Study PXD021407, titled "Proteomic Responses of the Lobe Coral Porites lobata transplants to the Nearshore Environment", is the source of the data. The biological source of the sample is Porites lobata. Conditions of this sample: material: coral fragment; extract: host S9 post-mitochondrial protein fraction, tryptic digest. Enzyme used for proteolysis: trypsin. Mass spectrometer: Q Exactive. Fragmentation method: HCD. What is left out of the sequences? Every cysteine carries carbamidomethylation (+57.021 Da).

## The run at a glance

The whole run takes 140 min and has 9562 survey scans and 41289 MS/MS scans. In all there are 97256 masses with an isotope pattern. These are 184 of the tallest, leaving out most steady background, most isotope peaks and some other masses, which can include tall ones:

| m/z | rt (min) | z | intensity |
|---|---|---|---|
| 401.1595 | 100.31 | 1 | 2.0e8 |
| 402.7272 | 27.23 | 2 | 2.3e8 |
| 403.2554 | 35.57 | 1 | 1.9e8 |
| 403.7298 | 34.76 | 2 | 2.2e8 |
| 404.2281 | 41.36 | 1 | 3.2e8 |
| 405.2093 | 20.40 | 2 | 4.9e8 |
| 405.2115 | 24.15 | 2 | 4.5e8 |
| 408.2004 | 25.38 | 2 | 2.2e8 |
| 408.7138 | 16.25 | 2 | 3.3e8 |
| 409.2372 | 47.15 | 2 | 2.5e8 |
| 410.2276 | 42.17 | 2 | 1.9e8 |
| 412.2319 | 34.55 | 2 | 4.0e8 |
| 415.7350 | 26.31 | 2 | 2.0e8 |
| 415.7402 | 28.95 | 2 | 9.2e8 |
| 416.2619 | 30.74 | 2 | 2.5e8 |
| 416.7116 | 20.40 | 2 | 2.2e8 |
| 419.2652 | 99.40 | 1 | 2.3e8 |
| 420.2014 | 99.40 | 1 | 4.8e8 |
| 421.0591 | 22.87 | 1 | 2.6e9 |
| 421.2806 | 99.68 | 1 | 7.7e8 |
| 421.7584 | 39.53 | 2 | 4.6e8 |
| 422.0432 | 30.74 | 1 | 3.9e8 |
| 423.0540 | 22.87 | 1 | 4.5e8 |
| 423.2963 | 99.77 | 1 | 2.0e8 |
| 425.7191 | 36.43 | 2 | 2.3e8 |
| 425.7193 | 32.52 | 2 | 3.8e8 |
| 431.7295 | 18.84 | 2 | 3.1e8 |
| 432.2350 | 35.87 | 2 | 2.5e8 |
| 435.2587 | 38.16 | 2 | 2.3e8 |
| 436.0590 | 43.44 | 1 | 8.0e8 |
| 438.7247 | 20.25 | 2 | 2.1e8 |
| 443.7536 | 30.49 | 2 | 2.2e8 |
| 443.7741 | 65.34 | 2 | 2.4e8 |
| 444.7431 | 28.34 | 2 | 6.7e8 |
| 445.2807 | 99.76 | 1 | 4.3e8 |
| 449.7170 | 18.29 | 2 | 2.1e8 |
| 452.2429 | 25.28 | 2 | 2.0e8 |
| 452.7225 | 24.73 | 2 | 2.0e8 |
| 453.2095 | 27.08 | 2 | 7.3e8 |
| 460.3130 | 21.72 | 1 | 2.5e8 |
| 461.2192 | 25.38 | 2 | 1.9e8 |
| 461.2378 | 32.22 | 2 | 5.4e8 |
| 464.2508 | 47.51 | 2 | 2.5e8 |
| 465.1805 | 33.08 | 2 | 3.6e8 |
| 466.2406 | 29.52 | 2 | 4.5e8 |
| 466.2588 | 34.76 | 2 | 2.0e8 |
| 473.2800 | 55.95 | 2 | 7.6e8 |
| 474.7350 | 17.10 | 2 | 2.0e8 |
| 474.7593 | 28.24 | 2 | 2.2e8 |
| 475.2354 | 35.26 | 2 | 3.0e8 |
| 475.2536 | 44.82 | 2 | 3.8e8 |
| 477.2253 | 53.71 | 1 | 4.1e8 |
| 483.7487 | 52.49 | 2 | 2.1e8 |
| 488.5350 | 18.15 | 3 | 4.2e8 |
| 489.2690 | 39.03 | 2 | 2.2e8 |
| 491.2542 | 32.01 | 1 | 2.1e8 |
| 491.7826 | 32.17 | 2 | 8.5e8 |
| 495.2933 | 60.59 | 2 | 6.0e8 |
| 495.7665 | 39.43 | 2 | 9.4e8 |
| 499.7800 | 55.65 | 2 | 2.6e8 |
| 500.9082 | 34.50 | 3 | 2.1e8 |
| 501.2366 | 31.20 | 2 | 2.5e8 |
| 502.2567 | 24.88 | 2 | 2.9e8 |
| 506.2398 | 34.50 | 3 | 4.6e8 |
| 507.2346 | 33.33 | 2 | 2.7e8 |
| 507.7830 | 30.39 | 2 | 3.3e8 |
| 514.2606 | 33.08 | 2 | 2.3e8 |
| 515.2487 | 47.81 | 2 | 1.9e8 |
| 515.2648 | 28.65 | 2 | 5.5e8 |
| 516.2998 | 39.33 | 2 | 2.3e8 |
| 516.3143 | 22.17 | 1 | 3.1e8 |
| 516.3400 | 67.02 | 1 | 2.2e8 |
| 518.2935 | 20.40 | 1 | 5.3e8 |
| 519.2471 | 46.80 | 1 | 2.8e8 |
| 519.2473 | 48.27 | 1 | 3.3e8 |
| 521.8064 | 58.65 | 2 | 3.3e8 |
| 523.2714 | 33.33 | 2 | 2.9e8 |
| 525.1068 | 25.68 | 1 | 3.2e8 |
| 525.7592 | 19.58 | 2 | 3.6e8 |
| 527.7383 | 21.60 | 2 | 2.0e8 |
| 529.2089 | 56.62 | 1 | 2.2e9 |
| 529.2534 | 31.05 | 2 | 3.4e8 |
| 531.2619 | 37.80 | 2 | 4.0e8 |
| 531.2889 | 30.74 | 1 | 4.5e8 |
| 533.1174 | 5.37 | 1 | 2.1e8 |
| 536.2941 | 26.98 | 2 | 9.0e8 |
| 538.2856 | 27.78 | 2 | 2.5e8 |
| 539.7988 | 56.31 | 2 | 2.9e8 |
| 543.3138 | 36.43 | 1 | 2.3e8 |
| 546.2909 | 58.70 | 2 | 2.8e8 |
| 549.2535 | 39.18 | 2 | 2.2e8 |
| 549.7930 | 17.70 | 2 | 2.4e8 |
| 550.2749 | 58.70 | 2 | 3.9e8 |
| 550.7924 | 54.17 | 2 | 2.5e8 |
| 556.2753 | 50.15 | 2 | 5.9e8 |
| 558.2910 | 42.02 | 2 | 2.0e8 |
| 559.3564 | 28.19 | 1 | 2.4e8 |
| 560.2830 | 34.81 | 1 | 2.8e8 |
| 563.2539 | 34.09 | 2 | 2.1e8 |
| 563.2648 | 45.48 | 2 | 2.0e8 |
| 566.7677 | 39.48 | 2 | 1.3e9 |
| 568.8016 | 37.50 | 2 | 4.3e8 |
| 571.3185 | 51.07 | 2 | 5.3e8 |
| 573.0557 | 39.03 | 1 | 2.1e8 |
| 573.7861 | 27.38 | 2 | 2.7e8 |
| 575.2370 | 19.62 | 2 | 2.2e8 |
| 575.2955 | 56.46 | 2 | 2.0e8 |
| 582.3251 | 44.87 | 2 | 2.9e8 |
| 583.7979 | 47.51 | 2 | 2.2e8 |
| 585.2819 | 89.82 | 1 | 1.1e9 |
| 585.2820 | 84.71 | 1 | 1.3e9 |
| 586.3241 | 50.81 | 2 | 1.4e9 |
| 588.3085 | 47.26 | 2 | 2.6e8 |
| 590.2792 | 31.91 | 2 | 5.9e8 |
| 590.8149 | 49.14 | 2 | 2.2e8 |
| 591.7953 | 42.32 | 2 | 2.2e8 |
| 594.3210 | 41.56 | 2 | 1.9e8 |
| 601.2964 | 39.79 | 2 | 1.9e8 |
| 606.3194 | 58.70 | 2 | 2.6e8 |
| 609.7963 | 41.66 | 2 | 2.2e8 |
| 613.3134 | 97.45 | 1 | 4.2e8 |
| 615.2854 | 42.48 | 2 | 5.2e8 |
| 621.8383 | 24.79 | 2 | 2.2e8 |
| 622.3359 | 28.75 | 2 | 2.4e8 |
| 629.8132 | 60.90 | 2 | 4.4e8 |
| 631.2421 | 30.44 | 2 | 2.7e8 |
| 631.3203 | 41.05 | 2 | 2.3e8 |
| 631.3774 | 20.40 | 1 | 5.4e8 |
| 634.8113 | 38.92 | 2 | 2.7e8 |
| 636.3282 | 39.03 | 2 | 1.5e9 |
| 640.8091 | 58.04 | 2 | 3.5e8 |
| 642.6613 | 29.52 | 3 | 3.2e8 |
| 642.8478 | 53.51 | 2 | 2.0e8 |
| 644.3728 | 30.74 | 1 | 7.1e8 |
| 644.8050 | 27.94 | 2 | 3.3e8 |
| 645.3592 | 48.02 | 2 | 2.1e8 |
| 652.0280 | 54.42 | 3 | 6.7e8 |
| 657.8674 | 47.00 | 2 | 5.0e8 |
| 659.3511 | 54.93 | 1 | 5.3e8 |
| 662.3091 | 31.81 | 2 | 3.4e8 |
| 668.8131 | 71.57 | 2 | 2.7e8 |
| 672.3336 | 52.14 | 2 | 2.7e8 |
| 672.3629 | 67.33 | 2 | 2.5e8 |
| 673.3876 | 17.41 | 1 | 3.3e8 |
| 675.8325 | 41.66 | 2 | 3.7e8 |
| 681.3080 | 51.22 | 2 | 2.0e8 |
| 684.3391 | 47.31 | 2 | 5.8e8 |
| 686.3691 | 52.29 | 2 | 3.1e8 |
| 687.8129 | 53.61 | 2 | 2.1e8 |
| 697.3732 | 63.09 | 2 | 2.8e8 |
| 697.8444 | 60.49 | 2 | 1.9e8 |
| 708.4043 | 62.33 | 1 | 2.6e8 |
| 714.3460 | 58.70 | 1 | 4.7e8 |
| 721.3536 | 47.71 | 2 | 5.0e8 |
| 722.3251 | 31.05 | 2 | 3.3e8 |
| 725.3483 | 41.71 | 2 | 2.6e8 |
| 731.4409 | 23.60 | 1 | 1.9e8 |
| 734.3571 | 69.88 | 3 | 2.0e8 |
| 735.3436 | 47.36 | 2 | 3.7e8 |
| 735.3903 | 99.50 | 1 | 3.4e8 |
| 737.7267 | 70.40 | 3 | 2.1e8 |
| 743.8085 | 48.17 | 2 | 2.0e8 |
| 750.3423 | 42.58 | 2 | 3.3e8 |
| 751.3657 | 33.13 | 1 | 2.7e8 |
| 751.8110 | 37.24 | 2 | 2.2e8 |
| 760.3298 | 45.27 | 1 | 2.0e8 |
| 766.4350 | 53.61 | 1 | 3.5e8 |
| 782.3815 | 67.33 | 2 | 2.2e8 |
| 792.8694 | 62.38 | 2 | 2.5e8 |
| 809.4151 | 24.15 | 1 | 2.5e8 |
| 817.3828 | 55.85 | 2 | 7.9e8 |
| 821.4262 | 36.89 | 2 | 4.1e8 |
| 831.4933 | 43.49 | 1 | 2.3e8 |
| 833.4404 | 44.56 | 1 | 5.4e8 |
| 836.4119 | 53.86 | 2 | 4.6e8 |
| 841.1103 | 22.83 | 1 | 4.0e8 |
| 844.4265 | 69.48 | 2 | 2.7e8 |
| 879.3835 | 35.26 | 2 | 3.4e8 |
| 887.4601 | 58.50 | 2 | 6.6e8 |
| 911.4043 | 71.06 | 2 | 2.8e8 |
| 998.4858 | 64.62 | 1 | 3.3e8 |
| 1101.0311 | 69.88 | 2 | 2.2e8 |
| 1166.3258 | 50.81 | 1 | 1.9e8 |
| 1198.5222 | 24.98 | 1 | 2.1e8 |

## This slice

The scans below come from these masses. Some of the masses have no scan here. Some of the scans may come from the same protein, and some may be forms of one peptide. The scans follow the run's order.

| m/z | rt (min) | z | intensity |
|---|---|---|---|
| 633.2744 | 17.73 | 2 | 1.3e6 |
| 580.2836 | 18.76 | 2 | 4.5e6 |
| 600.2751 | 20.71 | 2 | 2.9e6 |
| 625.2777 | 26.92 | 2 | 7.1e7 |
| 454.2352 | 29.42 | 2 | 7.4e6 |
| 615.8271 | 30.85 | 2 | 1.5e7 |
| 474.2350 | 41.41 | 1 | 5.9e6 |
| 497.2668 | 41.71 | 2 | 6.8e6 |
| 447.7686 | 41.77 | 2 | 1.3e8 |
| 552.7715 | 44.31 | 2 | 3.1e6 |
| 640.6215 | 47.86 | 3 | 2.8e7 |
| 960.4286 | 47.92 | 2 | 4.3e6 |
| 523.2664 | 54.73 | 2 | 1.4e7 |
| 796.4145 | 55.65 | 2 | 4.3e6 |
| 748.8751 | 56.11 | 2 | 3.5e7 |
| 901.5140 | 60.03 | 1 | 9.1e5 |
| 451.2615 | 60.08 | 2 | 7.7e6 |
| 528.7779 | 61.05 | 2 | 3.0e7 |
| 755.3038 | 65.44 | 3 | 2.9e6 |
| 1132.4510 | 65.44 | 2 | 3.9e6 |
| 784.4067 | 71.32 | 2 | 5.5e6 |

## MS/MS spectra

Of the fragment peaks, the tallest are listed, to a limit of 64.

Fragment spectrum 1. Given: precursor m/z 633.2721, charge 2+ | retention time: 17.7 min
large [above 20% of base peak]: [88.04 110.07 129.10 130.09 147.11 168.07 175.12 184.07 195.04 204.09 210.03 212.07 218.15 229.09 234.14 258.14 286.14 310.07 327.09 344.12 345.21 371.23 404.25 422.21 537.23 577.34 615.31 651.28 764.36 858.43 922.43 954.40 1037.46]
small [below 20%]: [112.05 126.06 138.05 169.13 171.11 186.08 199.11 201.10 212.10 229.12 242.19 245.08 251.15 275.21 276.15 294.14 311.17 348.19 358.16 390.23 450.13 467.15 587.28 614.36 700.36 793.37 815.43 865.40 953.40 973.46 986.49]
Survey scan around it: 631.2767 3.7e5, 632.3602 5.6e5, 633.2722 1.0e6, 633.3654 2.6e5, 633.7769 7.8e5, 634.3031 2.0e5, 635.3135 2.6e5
Best match: NNDGTLNDM[Oxidation]QK - probable
What each peak is: [(88.04, "imm D"), (129.10, "y1-18"), (130.09, "y1-17"), (147.11, "y1"), (201.10, "a2"), (212.07, "b2-17"), (229.09, "b2"), (258.14, "y2-17"), (327.09, "b3-17"), (344.12, "b3"), (422.21, "y3"), (537.23, "y4"), (587.28, "y5-64"), (651.28, "y5"), (700.36, "y6-64"), (764.36, "y6"), (858.43, "y8-64"), (865.40, "y7"), (922.43, "y8"), (973.46, "y9-64"), (1037.46, "y9")]

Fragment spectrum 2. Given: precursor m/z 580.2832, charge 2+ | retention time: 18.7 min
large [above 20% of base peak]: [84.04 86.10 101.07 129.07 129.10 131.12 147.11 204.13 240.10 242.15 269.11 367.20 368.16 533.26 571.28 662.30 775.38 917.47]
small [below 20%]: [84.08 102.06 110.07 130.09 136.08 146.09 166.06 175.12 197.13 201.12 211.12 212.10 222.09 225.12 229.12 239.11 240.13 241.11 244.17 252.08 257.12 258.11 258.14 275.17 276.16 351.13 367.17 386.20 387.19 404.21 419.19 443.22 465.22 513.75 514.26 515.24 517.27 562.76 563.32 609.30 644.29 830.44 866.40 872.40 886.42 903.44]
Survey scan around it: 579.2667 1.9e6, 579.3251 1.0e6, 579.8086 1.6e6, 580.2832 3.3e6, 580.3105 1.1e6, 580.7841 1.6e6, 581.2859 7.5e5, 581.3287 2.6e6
Best match: QQQLEEQEK - secure
What each peak is: [(84.04, "imm E-18"), (84.08, "imm K-17"), (86.10, "imm L/I"), (101.07, "a1"), (102.06, "imm E"), (129.10, "y1-18"), (130.09, "y1-17"), (147.11, "y1"), (239.11, "b2-18"), (240.10, "b2-17"), (242.15, "QL internal"), (257.12, "b2"), (258.11, "EQ internal"), (258.14, "y2-18"), (276.16, "y2"), (367.17, "b3-18"), (368.16, "b3-17"), (386.20, "y3-18"), (387.19, "y3-17"), (404.21, "y3"), (443.22, "y7-18^2"), (515.24, "y4-18"), (533.26, "y4"), (571.28, "precursor-18^2"), (609.30, "b5-18"), (644.29, "y5-18"), (662.30, "y5"), (775.38, "y6"), (866.40, "b7-18"), (886.42, "y7-17"), (903.44, "y7")]

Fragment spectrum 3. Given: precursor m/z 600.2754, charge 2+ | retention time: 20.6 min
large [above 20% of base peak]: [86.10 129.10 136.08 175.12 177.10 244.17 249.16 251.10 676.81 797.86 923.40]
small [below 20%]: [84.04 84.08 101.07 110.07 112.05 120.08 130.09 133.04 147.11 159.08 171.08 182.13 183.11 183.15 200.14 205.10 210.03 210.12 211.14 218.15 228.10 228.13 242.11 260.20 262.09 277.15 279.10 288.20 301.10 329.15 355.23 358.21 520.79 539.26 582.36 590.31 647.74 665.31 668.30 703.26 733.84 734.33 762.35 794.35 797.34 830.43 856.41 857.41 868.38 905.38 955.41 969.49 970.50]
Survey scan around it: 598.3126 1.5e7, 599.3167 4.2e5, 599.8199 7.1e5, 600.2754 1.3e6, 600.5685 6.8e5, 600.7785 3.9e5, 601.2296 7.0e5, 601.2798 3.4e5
Best match: YIEESNTSEK - probable
What each peak is: [(84.04, "imm E-18"), (84.08, "imm K-17"), (86.10, "imm L/I"), (129.10, "y1-18"), (130.09, "y1-17"), (136.08, "imm Y"), (147.11, "y1"), (249.16, "a2"), (277.15, "b2"), (665.31, "y6"), (794.35, "y7"), (905.38, "y8-18"), (923.40, "y8")]

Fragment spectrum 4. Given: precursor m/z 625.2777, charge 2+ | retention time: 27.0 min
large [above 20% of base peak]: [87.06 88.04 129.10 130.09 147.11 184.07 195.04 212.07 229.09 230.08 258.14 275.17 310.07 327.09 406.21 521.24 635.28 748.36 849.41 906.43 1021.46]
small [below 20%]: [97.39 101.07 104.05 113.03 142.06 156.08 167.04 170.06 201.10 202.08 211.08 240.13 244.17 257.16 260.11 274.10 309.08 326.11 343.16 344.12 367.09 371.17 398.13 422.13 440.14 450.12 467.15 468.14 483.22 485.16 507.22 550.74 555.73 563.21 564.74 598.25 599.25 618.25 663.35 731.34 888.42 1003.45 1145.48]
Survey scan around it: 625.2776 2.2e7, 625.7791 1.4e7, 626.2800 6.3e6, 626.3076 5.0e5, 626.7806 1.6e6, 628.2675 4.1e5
Compared with scan 1, the neutral mass is about 15.99 Da lighter. The peaks in common include scan 1's b2, b3 and y1. Shifted by that mass: scan 1's y3 to 406.21, y4 to 521.24, y5 to 635.28, y6 to 748.36, y7 to 849.41.
Best match: NNDGTLNDMQK - secure
What each peak is: [(87.06, "a1"), (88.04, "imm D"), (101.07, "imm Q"), (104.05, "imm M"), (129.10, "y1-18"), (130.09, "y1-17"), (147.11, "y1"), (201.10, "a2"), (202.08, "ND-28 internal"), (211.08, "b2-18"), (212.07, "b2-17"), (229.09, "b2"), (230.08, "ND internal"), (257.16, "y2-18"), (258.14, "y2-17"), (260.11, "MQ internal"), (274.10, "DGT internal"), (275.17, "y2"), (326.11, "b3-18"), (327.09, "b3-17"), (343.16, "LND internal"), (344.12, "b3"), (406.21, "y3"), (485.16, "b5-17"), (521.24, "y4"), (598.25, "b6-17"), (618.25, "y5-17"), (635.28, "y5"), (731.34, "y6-17"), (748.36, "y6"), (849.41, "y7"), (888.42, "y8-18"), (906.43, "y8"), (1003.45, "y9-18"), (1021.46, "y9")]

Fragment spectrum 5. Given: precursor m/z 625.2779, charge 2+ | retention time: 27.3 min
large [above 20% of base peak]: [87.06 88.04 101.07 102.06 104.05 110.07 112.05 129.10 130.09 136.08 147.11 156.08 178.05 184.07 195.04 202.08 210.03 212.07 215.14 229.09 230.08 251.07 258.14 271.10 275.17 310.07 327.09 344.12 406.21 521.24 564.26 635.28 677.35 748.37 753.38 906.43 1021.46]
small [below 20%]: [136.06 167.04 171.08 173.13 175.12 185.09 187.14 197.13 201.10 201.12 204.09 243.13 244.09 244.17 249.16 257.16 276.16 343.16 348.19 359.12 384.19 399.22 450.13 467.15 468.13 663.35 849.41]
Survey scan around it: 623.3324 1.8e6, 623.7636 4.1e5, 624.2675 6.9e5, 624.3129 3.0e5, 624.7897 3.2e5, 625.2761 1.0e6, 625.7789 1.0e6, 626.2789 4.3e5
Same precursor as scan 4 and at about the same time. The peaks in common include scan 4's y2, y3, y4, y5, y6, y7, y8 and y9.
Best match: NNDGTLNDMQK - secure
What each peak is: [(87.06, "a1"), (88.04, "imm D"), (101.07, "imm Q"), (104.05, "imm M"), (129.10, "y1-18"), (130.09, "y1-17"), (147.11, "y1"), (187.14, "TL-28 internal"), (197.13, "TL-18 internal"), (201.10, "a2"), (202.08, "ND-28 internal"), (212.07, "b2-17"), (215.14, "TL internal"), (229.09, "b2"), (230.08, "ND internal"), (257.16, "y2-18"), (258.14, "y2-17"), (275.17, "y2"), (327.09, "b3-17"), (343.16, "LND internal"), (344.12, "b3"), (406.21, "y3"), (521.24, "y4"), (635.28, "y5"), (748.37, "y6"), (849.41, "y7"), (906.43, "y8"), (1021.46, "y9")]

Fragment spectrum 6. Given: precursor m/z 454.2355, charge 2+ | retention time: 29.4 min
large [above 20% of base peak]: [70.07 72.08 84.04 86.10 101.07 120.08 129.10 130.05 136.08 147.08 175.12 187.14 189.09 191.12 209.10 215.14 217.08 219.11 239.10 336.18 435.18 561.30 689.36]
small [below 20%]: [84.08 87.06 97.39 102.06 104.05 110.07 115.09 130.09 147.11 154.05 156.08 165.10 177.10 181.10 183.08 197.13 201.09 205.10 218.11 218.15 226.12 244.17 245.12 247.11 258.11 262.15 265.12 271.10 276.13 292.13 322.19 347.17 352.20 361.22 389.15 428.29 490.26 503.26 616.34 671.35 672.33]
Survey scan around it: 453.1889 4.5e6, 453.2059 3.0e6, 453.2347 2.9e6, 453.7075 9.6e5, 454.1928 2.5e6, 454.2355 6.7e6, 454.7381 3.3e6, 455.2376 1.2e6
Best match: FAQALDSR - favoured
What each peak is: [(84.04, "imm Q-17"), (86.10, "imm L/I"), (101.07, "imm Q"), (120.08, "imm F"), (175.12, "y1"), (191.12, "a2"), (219.11, "b2"), (245.12, "y2-17"), (262.15, "y2"), (336.18, "y6-18^2"), (347.17, "b3"), (490.26, "y4"), (561.30, "y5"), (671.35, "y6-18"), (672.33, "y6-17"), (689.36, "y6")]

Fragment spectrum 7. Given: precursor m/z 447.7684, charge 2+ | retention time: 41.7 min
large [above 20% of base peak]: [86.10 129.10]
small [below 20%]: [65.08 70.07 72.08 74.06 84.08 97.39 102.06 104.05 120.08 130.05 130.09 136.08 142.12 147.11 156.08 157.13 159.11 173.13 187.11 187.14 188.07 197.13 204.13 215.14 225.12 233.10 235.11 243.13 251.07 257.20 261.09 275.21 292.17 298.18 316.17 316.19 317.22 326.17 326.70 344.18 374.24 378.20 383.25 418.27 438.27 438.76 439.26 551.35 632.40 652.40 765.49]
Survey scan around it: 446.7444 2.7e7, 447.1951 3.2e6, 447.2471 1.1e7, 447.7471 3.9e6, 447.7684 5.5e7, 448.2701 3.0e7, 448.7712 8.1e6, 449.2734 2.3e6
Best match: ELTYKIK - uncertain; ELTLPPPK - outside chance
Another sequence also explains some of the peaks.
What each peak is, taking the likeliest candidate: [(74.06, "imm T"), (84.08, "imm K-17"), (86.10, "imm L/I"), (102.06, "a1"), (129.10, "y1-18"), (130.09, "y1-17"), (136.08, "imm Y"), (147.11, "y1"), (215.14, "a2"), (225.12, "b2-18"), (243.13, "b2"), (292.17, "YK internal"), (316.19, "a3"), (326.17, "b3-18"), (326.70, "y5^2"), (344.18, "b3"), (374.24, "y6-18^2"), (378.20, "LTY internal"), (383.25, "y6^2"), (438.76, "precursor-18^2"), (439.26, "precursor-17^2"), (551.35, "y4"), (652.40, "y5"), (765.49, "y6")]

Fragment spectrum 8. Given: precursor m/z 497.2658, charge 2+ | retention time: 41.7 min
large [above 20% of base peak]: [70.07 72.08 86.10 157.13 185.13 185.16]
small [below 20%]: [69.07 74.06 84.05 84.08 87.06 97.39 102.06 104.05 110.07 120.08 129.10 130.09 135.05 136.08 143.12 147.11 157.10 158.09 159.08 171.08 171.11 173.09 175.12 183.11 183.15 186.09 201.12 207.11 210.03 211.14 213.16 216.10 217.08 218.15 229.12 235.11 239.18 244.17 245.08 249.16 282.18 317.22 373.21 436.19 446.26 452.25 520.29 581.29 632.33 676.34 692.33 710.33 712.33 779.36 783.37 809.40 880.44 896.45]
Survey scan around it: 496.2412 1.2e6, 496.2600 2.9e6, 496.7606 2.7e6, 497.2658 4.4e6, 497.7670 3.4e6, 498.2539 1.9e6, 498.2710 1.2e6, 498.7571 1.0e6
Best match: IAVEESFAK - secure
What each peak is: [(72.08, "imm V"), (84.05, "imm E-18"), (84.08, "imm K-17"), (86.10, "imm L/I"), (102.06, "imm E"), (120.08, "imm F"), (129.10, "y1-18"), (130.09, "y1-17"), (143.12, "AV-28 internal"), (147.11, "y1"), (157.13, "a2"), (171.11, "AV internal"), (185.13, "b2"), (201.12, "y2-17"), (207.11, "SF-28 internal"), (217.08, "ES internal"), (218.15, "y2"), (229.12, "VE internal"), (235.11, "SF internal"), (452.25, "y4"), (581.29, "y5"), (692.33, "y6-18"), (710.33, "y6"), (809.40, "y7"), (880.44, "y8")]

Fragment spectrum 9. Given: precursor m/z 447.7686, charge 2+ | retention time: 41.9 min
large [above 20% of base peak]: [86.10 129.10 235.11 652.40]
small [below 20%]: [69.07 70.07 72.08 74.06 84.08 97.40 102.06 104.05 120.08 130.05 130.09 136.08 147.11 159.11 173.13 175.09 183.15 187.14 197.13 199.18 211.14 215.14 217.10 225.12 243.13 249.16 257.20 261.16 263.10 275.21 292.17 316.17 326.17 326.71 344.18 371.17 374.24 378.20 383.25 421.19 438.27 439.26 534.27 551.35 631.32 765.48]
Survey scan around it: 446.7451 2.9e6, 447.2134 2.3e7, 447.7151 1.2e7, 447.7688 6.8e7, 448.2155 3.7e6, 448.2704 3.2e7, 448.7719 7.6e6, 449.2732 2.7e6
Best match: ELTLPPPK - favoured
What each peak is: [(70.07, "imm P"), (74.06, "imm T"), (84.08, "imm K-17"), (86.10, "imm L/I"), (102.06, "a1"), (129.10, "y1-18"), (130.09, "y1-17"), (147.11, "y1"), (183.15, "LP-28 internal"), (211.14, "LP internal"), (215.14, "a2"), (225.12, "b2-18"), (243.13, "b2"), (292.17, "PPP internal"), (326.17, "b3-18"), (326.71, "y6^2"), (344.18, "b3"), (374.24, "y7-18^2"), (383.25, "y7^2"), (438.27, "y4"), (439.26, "precursor-17^2"), (551.35, "y5"), (652.40, "y6"), (765.48, "y7")]

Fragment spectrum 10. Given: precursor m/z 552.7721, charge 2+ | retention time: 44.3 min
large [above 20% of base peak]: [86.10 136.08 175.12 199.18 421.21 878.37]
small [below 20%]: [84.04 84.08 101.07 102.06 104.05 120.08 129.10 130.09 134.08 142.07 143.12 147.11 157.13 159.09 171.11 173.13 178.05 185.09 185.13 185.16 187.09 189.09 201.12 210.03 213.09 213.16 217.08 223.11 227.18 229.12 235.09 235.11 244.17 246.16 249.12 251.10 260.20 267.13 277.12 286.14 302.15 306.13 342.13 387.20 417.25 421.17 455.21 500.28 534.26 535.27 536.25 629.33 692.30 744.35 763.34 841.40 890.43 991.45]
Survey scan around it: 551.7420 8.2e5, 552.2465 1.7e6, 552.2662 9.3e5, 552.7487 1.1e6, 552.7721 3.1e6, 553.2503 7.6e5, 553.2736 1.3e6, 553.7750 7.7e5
Best match: ILDACDELR - secure
What each peak is: [(84.04, "imm E-18"), (86.10, "imm L/I"), (102.06, "imm E"), (175.12, "y1"), (199.18, "a2"), (227.18, "b2"), (417.25, "y3"), (692.30, "y5"), (763.34, "y6"), (878.37, "y7"), (991.45, "y8")]

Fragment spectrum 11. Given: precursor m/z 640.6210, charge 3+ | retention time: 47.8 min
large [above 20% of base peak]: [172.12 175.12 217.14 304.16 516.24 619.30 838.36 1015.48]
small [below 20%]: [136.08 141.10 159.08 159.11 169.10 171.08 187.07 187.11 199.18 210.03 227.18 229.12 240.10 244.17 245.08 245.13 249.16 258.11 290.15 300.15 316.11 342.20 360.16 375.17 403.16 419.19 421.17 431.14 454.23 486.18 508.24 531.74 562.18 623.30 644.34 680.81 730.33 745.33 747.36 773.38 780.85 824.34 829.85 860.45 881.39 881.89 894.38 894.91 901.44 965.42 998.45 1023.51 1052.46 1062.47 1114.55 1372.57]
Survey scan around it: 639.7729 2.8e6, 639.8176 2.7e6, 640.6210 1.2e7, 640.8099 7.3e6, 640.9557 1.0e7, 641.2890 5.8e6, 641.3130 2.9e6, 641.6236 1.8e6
Best match: MLDAEDMVNQEKPDER - secure
What each peak is: [(159.08, "DA-28 internal"), (175.12, "y1"), (187.07, "DA internal"), (217.14, "a2"), (229.12, "LD internal"), (240.10, "QE-18 internal"), (245.08, "ED internal"), (245.13, "b2"), (258.11, "QE internal"), (300.15, "LDA internal"), (304.16, "y2"), (316.11, "DAE internal"), (360.16, "b3"), (419.19, "y3"), (431.14, "DAED internal"), (508.24, "y8^2"), (516.24, "y4"), (623.30, "y10^2"), (644.34, "y5"), (680.81, "y11^2"), (745.33, "y12^2"), (773.38, "y6"), (780.85, "y13^2"), (829.85, "y14-17^2"), (838.36, "y14^2"), (894.91, "y15^2"), (901.44, "y7"), (998.45, "y8-17"), (1015.48, "y8"), (1114.55, "y9")]

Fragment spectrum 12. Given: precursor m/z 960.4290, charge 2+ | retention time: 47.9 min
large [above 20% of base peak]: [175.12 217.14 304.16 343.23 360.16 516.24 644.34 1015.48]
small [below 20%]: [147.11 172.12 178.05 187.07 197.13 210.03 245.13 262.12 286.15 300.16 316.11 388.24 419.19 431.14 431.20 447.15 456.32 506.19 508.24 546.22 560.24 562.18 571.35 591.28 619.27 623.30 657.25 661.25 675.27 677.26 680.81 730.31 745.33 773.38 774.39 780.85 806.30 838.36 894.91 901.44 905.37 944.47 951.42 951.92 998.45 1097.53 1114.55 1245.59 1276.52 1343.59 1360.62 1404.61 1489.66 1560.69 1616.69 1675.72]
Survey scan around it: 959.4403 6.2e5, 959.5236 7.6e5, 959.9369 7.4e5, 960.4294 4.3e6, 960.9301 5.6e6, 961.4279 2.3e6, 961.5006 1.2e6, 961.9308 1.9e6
The same neutral mass as scan 11, at another charge and at about the same time. The peaks in common include that scan's y8^2, y9, y10^2, y11^2, y12^2, y13^2, y14^2 and y15^2.
Best match: MLDAEDMVNQEKPDER - secure
What each peak is: [(175.12, "y1"), (187.07, "DA internal"), (217.14, "a2"), (245.13, "b2"), (286.15, "y2-18"), (300.16, "LDA internal"), (304.16, "y2"), (316.11, "DAE internal"), (360.16, "b3"), (419.19, "y3"), (431.14, "DAED internal"), (431.20, "b4"), (447.15, "AEDM internal"), (508.24, "y8^2"), (516.24, "y4"), (560.24, "b5"), (623.30, "y10^2"), (644.34, "y5"), (657.25, "b6-18"), (675.27, "b6"), (680.81, "y11^2"), (745.33, "y12^2"), (773.38, "y6"), (780.85, "y13^2"), (806.30, "b7"), (838.36, "y14^2"), (894.91, "y15^2"), (901.44, "y7"), (905.37, "b8"), (951.42, "precursor-18^2"), (951.92, "precursor-17^2"), (998.45, "y8-17"), (1015.48, "y8"), (1097.53, "y9-17"), (1114.55, "y9"), (1245.59, "y10"), (1276.52, "b11"), (1343.59, "y11-17"), (1360.62, "y11"), (1404.61, "b12"), (1489.66, "y12"), (1560.69, "y13"), (1616.69, "b14"), (1675.72, "y14")]

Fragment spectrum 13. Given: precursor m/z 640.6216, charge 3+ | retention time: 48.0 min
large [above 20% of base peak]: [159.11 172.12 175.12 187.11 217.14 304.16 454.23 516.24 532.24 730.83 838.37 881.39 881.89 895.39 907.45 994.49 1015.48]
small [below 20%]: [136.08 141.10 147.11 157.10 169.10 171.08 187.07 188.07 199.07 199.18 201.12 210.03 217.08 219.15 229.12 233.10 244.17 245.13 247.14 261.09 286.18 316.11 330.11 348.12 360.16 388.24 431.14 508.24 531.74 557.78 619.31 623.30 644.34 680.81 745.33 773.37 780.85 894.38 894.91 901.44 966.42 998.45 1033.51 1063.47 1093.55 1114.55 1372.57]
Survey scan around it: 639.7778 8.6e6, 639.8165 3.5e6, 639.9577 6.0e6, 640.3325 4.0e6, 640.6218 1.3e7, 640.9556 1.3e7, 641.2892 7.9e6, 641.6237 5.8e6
The same neutral mass as scan 12, in a different charge state and at about the same time. The peaks in common include scan 12's y8^2, y9, y10^2, y11^2, y12^2, y13^2, y14^2 and y15^2.
Best match: MLDAEDMVNQEKPDER - secure
What each peak is: [(175.12, "y1"), (217.14, "a2"), (245.13, "b2"), (304.16, "y2"), (316.11, "DAE internal"), (360.16, "b3"), (431.14, "DAED internal"), (508.24, "y8^2"), (516.24, "y4"), (557.78, "y9^2"), (623.30, "y10^2"), (644.34, "y5"), (680.81, "y11^2"), (745.33, "y12^2"), (773.37, "y6"), (780.85, "y13^2"), (838.37, "y14^2"), (894.91, "y15^2"), (901.44, "y7"), (998.45, "y8-17"), (1015.48, "y8"), (1114.55, "y9")]

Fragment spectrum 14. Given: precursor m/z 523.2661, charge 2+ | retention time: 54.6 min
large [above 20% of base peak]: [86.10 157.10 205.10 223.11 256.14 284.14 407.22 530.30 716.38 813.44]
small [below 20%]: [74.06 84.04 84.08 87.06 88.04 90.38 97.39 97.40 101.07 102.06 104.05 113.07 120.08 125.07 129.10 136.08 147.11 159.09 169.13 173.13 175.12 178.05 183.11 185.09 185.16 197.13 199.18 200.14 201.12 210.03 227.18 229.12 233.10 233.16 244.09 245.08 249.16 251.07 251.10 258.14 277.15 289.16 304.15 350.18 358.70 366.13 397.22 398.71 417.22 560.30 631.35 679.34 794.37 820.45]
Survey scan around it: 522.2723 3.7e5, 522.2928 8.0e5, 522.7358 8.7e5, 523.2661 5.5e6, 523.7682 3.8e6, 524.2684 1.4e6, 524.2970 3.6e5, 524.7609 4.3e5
Best match: TMPWLQNR - secure
What each peak is: [(74.06, "a1"), (84.04, "imm Q-17"), (86.10, "imm L/I"), (87.06, "imm N"), (101.07, "imm Q"), (104.05, "imm M"), (159.09, "imm W"), (175.12, "y1"), (205.10, "a2"), (233.10, "b2"), (256.14, "PW-28 internal"), (284.14, "PW internal"), (289.16, "y2"), (350.18, "y5-17^2"), (358.70, "y5^2"), (397.22, "PWL internal"), (398.71, "y6-17^2"), (407.22, "y6^2"), (417.22, "y3"), (530.30, "y4"), (716.38, "y5"), (813.44, "y6")]

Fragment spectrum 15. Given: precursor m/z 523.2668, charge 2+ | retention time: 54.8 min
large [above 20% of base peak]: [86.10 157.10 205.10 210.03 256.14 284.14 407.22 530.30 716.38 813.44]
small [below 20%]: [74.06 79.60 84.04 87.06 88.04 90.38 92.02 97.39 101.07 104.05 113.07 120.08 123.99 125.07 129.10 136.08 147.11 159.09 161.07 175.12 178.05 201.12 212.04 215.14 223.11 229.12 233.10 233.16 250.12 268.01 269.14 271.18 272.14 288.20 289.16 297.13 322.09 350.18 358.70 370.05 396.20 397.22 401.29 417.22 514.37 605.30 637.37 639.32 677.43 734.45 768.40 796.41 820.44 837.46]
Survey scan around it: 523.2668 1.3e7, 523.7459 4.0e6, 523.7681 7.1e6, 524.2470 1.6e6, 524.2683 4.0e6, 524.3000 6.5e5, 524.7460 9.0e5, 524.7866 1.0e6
The same precursor as scan 14 and at about the same time. Shared peaks include scan 14's y1, y2, y3, y4, y5, y5^2, y6 and y6^2.
Best match: TMPWLQNR - secure
What each peak is: [(74.06, "a1"), (84.04, "imm Q-17"), (86.10, "imm L/I"), (87.06, "imm N"), (101.07, "imm Q"), (104.05, "imm M"), (159.09, "imm W"), (175.12, "y1"), (205.10, "a2"), (233.10, "b2"), (256.14, "PW-28 internal"), (272.14, "y2-17"), (284.14, "PW internal"), (289.16, "y2"), (350.18, "y5-17^2"), (358.70, "y5^2"), (397.22, "PWL internal"), (407.22, "y6^2"), (417.22, "y3"), (530.30, "y4"), (639.32, "PWLQN internal"), (716.38, "y5"), (796.41, "y6-17"), (813.44, "y6")]

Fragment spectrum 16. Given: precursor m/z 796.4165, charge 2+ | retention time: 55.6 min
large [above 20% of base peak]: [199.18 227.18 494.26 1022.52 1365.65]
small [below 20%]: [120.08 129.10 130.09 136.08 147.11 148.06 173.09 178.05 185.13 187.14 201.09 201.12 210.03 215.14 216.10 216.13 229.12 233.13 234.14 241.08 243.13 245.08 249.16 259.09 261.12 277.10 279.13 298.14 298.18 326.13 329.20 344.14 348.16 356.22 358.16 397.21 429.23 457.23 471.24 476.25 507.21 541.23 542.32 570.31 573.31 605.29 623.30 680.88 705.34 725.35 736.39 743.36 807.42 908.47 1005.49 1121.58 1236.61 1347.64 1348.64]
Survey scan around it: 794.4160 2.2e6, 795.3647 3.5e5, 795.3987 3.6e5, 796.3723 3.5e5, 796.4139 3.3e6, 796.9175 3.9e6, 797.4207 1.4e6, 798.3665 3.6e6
Best match: IIEDVNTALEPYSK - secure
What each peak is: [(129.10, "y1-18"), (130.09, "y1-17"), (136.08, "imm Y"), (147.11, "y1"), (173.09, "TA internal"), (185.13, "AL internal"), (199.18, "a2"), (215.14, "IE-28 internal"), (216.10, "NT internal"), (216.13, "y2-18"), (227.18, "b2"), (233.13, "PY-28 internal"), (234.14, "y2"), (243.13, "IE internal"), (245.08, "ED internal"), (261.12, "PY internal"), (326.13, "EDV-18 internal"), (344.14, "EDV internal"), (348.16, "PYS internal"), (356.22, "b3"), (358.16, "IED internal"), (397.21, "y3"), (457.23, "IEDV internal"), (471.24, "b4"), (476.25, "y4-18"), (494.26, "y4"), (542.32, "a5"), (570.31, "b5"), (605.29, "y5-18"), (623.30, "y5"), (736.39, "y6"), (807.42, "y7"), (908.47, "y8"), (1005.49, "y9-17"), (1022.52, "y9"), (1121.58, "y10"), (1236.61, "y11"), (1347.64, "y12-18"), (1348.64, "y12-17"), (1365.65, "y12")]

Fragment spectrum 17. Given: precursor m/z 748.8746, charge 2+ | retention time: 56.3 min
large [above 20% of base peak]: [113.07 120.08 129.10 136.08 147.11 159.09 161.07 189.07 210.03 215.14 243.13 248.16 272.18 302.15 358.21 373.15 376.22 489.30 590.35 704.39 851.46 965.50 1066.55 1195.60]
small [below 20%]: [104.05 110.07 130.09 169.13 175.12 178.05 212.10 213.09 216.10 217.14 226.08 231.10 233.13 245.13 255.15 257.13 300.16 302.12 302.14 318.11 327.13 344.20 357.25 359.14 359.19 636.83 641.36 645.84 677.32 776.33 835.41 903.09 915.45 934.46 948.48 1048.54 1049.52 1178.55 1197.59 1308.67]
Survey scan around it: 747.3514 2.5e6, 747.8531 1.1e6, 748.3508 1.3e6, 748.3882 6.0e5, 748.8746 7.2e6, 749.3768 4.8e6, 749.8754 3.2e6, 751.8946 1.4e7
Best match: GMLETNFNTLQTK - secure
What each peak is: [(104.05, "imm M"), (120.08, "imm F"), (129.10, "y1-18"), (130.09, "y1-17"), (147.11, "y1"), (161.07, "a2"), (189.07, "b2"), (213.09, "ET-18 internal"), (215.14, "TL internal"), (216.10, "TN internal"), (217.14, "ML-28 internal"), (231.10, "ET internal"), (243.13, "LE internal"), (245.13, "ML internal"), (248.16, "y2"), (302.15, "b3"), (358.21, "y3-18"), (359.19, "y3-17"), (376.22, "y3"), (489.30, "y4"), (590.35, "y5"), (645.84, "y11-18^2"), (704.39, "y6"), (776.33, "b7-17"), (851.46, "y7"), (948.48, "y8-17"), (965.50, "y8"), (1048.54, "y9-18"), (1049.52, "y9-17"), (1066.55, "y9"), (1195.60, "y10"), (1308.67, "y11")]

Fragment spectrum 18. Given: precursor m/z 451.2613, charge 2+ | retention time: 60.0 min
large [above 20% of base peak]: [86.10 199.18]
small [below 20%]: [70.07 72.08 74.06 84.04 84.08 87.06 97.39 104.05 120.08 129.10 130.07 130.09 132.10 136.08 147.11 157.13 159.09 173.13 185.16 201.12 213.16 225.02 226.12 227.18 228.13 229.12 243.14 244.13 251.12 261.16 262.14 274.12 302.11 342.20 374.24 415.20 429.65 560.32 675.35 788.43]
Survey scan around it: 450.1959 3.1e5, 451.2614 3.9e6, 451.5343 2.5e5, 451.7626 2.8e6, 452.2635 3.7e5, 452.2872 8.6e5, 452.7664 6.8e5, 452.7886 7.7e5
Best match: LLDWINK - secure
What each peak is: [(84.08, "imm K-17"), (86.10, "imm L/I"), (87.06, "imm N"), (129.10, "y1-18"), (130.09, "y1-17"), (147.11, "y1"), (159.09, "imm W"), (199.18, "a2"), (201.12, "LD-28 internal"), (227.18, "b2"), (228.13, "IN internal"), (229.12, "LD internal"), (243.14, "y2-18"), (244.13, "y2-17"), (261.16, "y2"), (274.12, "DW-28 internal"), (302.11, "DW internal"), (342.20, "b3"), (374.24, "y3"), (415.20, "LDW internal"), (560.32, "y4"), (675.35, "y5"), (788.43, "y6")]

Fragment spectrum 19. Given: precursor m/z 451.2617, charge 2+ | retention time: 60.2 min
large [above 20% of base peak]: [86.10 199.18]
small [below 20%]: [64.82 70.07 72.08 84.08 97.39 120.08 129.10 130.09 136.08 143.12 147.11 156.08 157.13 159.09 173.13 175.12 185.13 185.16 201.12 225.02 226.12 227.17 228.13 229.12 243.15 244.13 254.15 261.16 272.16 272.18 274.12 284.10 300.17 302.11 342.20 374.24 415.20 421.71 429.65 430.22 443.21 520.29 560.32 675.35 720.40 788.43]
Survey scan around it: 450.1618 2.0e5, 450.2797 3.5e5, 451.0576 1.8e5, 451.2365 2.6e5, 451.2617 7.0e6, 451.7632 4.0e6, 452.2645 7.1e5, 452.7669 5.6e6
The same precursor as scan 18 and at about the same time. The peaks in common include that scan's b2, b3, y1, y2, y3, y4, y5 and y6.
Best match: LLDWINK - secure
What each peak is: [(84.08, "imm K-17"), (86.10, "imm L/I"), (129.10, "y1-18"), (130.09, "y1-17"), (147.11, "y1"), (159.09, "imm W"), (199.18, "a2"), (201.12, "LD-28 internal"), (227.17, "b2"), (228.13, "IN internal"), (229.12, "LD internal"), (243.15, "y2-18"), (244.13, "y2-17"), (261.16, "y2"), (272.18, "WI-28 internal"), (274.12, "DW-28 internal"), (300.17, "WI internal"), (302.11, "DW internal"), (342.20, "b3"), (374.24, "y3"), (415.20, "LDW internal"), (560.32, "y4"), (675.35, "y5"), (788.43, "y6")]

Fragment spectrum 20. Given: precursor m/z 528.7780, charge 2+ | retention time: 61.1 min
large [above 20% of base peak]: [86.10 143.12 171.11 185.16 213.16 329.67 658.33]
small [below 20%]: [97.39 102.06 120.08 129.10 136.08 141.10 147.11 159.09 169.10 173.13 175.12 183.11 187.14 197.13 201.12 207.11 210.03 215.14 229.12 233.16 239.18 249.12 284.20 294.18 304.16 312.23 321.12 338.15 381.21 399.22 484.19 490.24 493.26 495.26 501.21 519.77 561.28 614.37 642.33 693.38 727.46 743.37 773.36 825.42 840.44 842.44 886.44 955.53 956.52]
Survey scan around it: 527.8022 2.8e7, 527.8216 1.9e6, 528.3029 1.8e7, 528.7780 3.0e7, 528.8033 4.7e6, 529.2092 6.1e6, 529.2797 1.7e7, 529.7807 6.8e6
Best match: GLLDPAWER - secure
What each peak is: [(86.10, "imm L/I"), (102.06, "imm E"), (141.10, "PA-28 internal"), (143.12, "a2"), (159.09, "imm W"), (169.10, "PA internal"), (171.11, "b2"), (175.12, "y1"), (201.12, "LD-28 internal"), (229.12, "LD internal"), (284.20, "b3"), (304.16, "y2"), (329.67, "y5^2"), (381.21, "b4-18"), (399.22, "b4"), (490.24, "y3"), (519.77, "precursor-18^2"), (561.28, "y4"), (658.33, "y5"), (773.36, "y6"), (886.44, "y7")]

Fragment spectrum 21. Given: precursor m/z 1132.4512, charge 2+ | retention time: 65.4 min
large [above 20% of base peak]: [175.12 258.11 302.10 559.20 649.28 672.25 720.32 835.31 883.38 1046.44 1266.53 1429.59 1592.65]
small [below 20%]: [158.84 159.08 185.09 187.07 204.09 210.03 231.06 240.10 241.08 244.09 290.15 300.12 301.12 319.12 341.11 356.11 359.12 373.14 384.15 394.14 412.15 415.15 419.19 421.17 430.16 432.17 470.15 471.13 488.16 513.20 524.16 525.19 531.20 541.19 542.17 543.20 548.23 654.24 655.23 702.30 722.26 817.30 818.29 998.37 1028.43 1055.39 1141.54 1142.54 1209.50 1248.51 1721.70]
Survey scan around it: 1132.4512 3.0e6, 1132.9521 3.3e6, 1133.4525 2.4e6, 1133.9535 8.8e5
Best match: [Acetyl]-AADDQEYYGYYYATEEDR - secure
What each peak is: [(159.08, "AD-28 internal"), (175.12, "y1"), (185.09, "b2"), (187.07, "AD internal"), (231.06, "DD internal"), (240.10, "QE-18 internal"), (244.09, "DQ internal"), (258.11, "QE internal"), (290.15, "y2"), (300.12, "b3"), (302.10, "ADD internal"), (359.12, "DDQ internal"), (373.14, "DQE internal"), (384.15, "YYG internal"), (415.15, "b4"), (419.19, "y3"), (421.17, "QEY internal"), (430.16, "ADDQ internal"), (488.16, "DDQE internal"), (513.20, "EYYG internal"), (525.19, "b5-18"), (531.20, "y4-17"), (543.20, "b5"), (548.23, "y4"), (649.28, "y5"), (654.24, "b6-18"), (672.25, "b6"), (702.30, "y6-18"), (720.32, "y6"), (817.30, "b7-18"), (835.31, "b7"), (883.38, "y7"), (998.37, "b8"), (1028.43, "y8-18"), (1046.44, "y8"), (1055.39, "b9"), (1209.50, "y9"), (1248.51, "y10-18"), (1266.53, "y10"), (1429.59, "y11"), (1592.65, "y12"), (1721.70, "y13")]

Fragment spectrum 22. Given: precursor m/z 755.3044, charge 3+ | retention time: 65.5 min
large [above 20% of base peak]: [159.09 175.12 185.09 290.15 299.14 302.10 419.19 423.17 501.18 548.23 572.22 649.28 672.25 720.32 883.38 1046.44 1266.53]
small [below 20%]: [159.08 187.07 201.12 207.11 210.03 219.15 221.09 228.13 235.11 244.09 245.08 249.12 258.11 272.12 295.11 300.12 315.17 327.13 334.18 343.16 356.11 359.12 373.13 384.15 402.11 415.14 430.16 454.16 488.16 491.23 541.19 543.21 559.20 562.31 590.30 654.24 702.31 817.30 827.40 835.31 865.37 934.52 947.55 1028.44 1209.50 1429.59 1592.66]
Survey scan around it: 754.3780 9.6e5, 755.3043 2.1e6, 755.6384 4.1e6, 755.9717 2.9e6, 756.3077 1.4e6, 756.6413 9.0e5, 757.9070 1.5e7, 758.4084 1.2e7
Same neutral mass as scan 21, at another charge and at about the same time. Recurring here: that scan's y5, y6, y7, y8, y9, y10, y11 and y12.
Best match: [Acetyl]-AADDQEYYGYYYATEEDR - secure
What each peak is: [(159.08, "AD-28 internal"), (175.12, "y1"), (185.09, "b2"), (187.07, "AD internal"), (207.11, "YA-28 internal"), (221.09, "YG internal"), (235.11, "YA internal"), (244.09, "DQ internal"), (245.08, "ED internal"), (258.11, "QE internal"), (272.12, "a3"), (290.15, "y2"), (299.14, "YY-28 internal"), (300.12, "b3"), (302.10, "ADD internal"), (327.13, "YY internal"), (359.12, "DDQ internal"), (373.13, "DQE internal"), (384.15, "YYG internal"), (415.14, "b4"), (419.19, "y3"), (430.16, "ADDQ internal"), (488.16, "DDQE internal"), (543.21, "b5"), (548.23, "y4"), (649.28, "y5"), (654.24, "b6-18"), (672.25, "b6"), (702.31, "y6-18"), (720.32, "y6"), (817.30, "b7-18"), (835.31, "b7"), (865.37, "y7-18"), (883.38, "y7"), (1028.44, "y8-18"), (1046.44, "y8"), (1209.50, "y9"), (1266.53, "y10"), (1429.59, "y11"), (1592.66, "y12")]

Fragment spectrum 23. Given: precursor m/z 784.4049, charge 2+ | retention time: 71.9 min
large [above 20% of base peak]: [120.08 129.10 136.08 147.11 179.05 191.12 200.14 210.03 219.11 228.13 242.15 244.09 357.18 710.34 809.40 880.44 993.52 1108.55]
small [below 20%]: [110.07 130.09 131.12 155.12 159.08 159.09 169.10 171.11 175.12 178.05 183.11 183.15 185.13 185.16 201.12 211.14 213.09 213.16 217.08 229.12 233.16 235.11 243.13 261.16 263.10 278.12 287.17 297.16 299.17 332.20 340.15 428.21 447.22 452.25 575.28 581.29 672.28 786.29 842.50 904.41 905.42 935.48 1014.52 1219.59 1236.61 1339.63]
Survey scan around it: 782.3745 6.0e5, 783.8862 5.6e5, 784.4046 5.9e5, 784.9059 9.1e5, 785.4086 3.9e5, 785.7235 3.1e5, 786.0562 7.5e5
Relative to scan 8, this peptide measures about 574.28 Da heavier. The peaks in common include scan 8's y1, y4, y5, y6, y7 and y8.
Best match: FAIQDIAVEESFAK - secure
What each peak is: [(120.08, "imm F"), (129.10, "y1-18"), (130.09, "y1-17"), (147.11, "y1"), (171.11, "AV internal"), (185.13, "AI internal"), (191.12, "a2"), (200.14, "y2-18"), (201.12, "y2-17"), (217.08, "ES internal"), (219.11, "b2"), (229.12, "DI internal"), (235.11, "SF internal"), (242.15, "IQ internal"), (244.09, "QD internal"), (332.20, "b3"), (357.18, "IQD internal"), (428.21, "AIQD internal"), (452.25, "y4"), (575.28, "b5"), (581.29, "y5"), (710.34, "y6"), (809.40, "y7"), (880.44, "y8"), (993.52, "y9"), (1108.55, "y10"), (1219.59, "y11-17"), (1236.61, "y11")]

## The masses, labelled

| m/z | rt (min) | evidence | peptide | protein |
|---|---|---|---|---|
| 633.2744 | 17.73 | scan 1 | NNDGTLNDM[Oxidation]QK | Alpha-actinin (A0ABN8PTB9) |
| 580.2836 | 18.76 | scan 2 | QQQLEEQEK | Cysteine--tRNA ligase, cytoplasmic (A0ABN8Q3S5) |
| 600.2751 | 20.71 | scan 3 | YIEESNTSEK | Cysteine--tRNA ligase, cytoplasmic (A0ABN8Q3S5) |
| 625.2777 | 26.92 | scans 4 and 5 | NNDGTLNDMQK | Alpha-actinin (A0ABN8PTB9) |
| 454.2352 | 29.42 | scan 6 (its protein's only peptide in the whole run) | FAQALDSR (uncertain) | Carboxylic ester hydrolase (A0ABN8P241), if the peptide is right (rests on one peptide) |
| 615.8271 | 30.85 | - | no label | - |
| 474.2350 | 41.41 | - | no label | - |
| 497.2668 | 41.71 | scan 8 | IAVEESFAK | Alpha-actinin (A0ABN8PTB9) |
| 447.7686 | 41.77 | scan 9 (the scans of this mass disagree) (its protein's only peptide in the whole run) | ELTLPPPK (uncertain) | 4-hydroxy-4-methyl-2-oxoglutarate aldolase (A0ABN8Q3E2), if the peptide is right (rests on one peptide) |
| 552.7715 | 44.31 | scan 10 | ILDACDELR | Cysteine--tRNA ligase, cytoplasmic (A0ABN8Q3S5) |
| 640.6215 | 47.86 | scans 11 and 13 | MLDAEDMVNQEKPDER | Alpha-actinin (A0ABN8PTB9) |
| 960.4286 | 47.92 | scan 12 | MLDAEDMVNQEKPDER | Alpha-actinin (A0ABN8PTB9) |
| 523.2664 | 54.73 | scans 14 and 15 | TMPWLQNR | Alpha-actinin (A0ABN8PTB9) |
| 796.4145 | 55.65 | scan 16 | IIEDVNTALEPYSK | Cysteine--tRNA ligase, cytoplasmic (A0ABN8Q3S5) |
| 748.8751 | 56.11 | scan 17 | GMLETNFNTLQTK | Alpha-actinin (A0ABN8PTB9) |
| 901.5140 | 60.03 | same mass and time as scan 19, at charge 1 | LLDWINK | Alpha-actinin (A0ABN8PTB9) |
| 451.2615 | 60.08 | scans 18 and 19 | LLDWINK | Alpha-actinin (A0ABN8PTB9) |
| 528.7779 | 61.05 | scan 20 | GLLDPAWER | Alpha-actinin (A0ABN8PTB9) |
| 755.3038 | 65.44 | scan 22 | [Acetyl]-AADDQEYYGYYYATEEDR | Alpha-actinin (A0ABN8PTB9) |
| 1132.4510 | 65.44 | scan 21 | [Acetyl]-AADDQEYYGYYYATEEDR | Alpha-actinin (A0ABN8PTB9) |
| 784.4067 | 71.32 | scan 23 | FAIQDIAVEESFAK | Alpha-actinin (A0ABN8PTB9) |

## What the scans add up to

- Scans 1, 4, 5, 8, 11, 12, 13, 14, 15, 17, 18, 19, 20, 21, 22 and 23: 9 peptides of Alpha-actinin (PLOB_00047588, A0ABN8PTB9). These scans cover residues 2-28, 131-144, 218-233, 283-308 and 329-341 of its 882 residues.
- Scans 2, 3, 10 and 16: 4 peptides of Cysteine--tRNA ligase, cytoplasmic (PLOB_00001874, A0ABN8Q3S5). These scans cover residues 144-167, 635-643 and 678-686 of its 779 residues.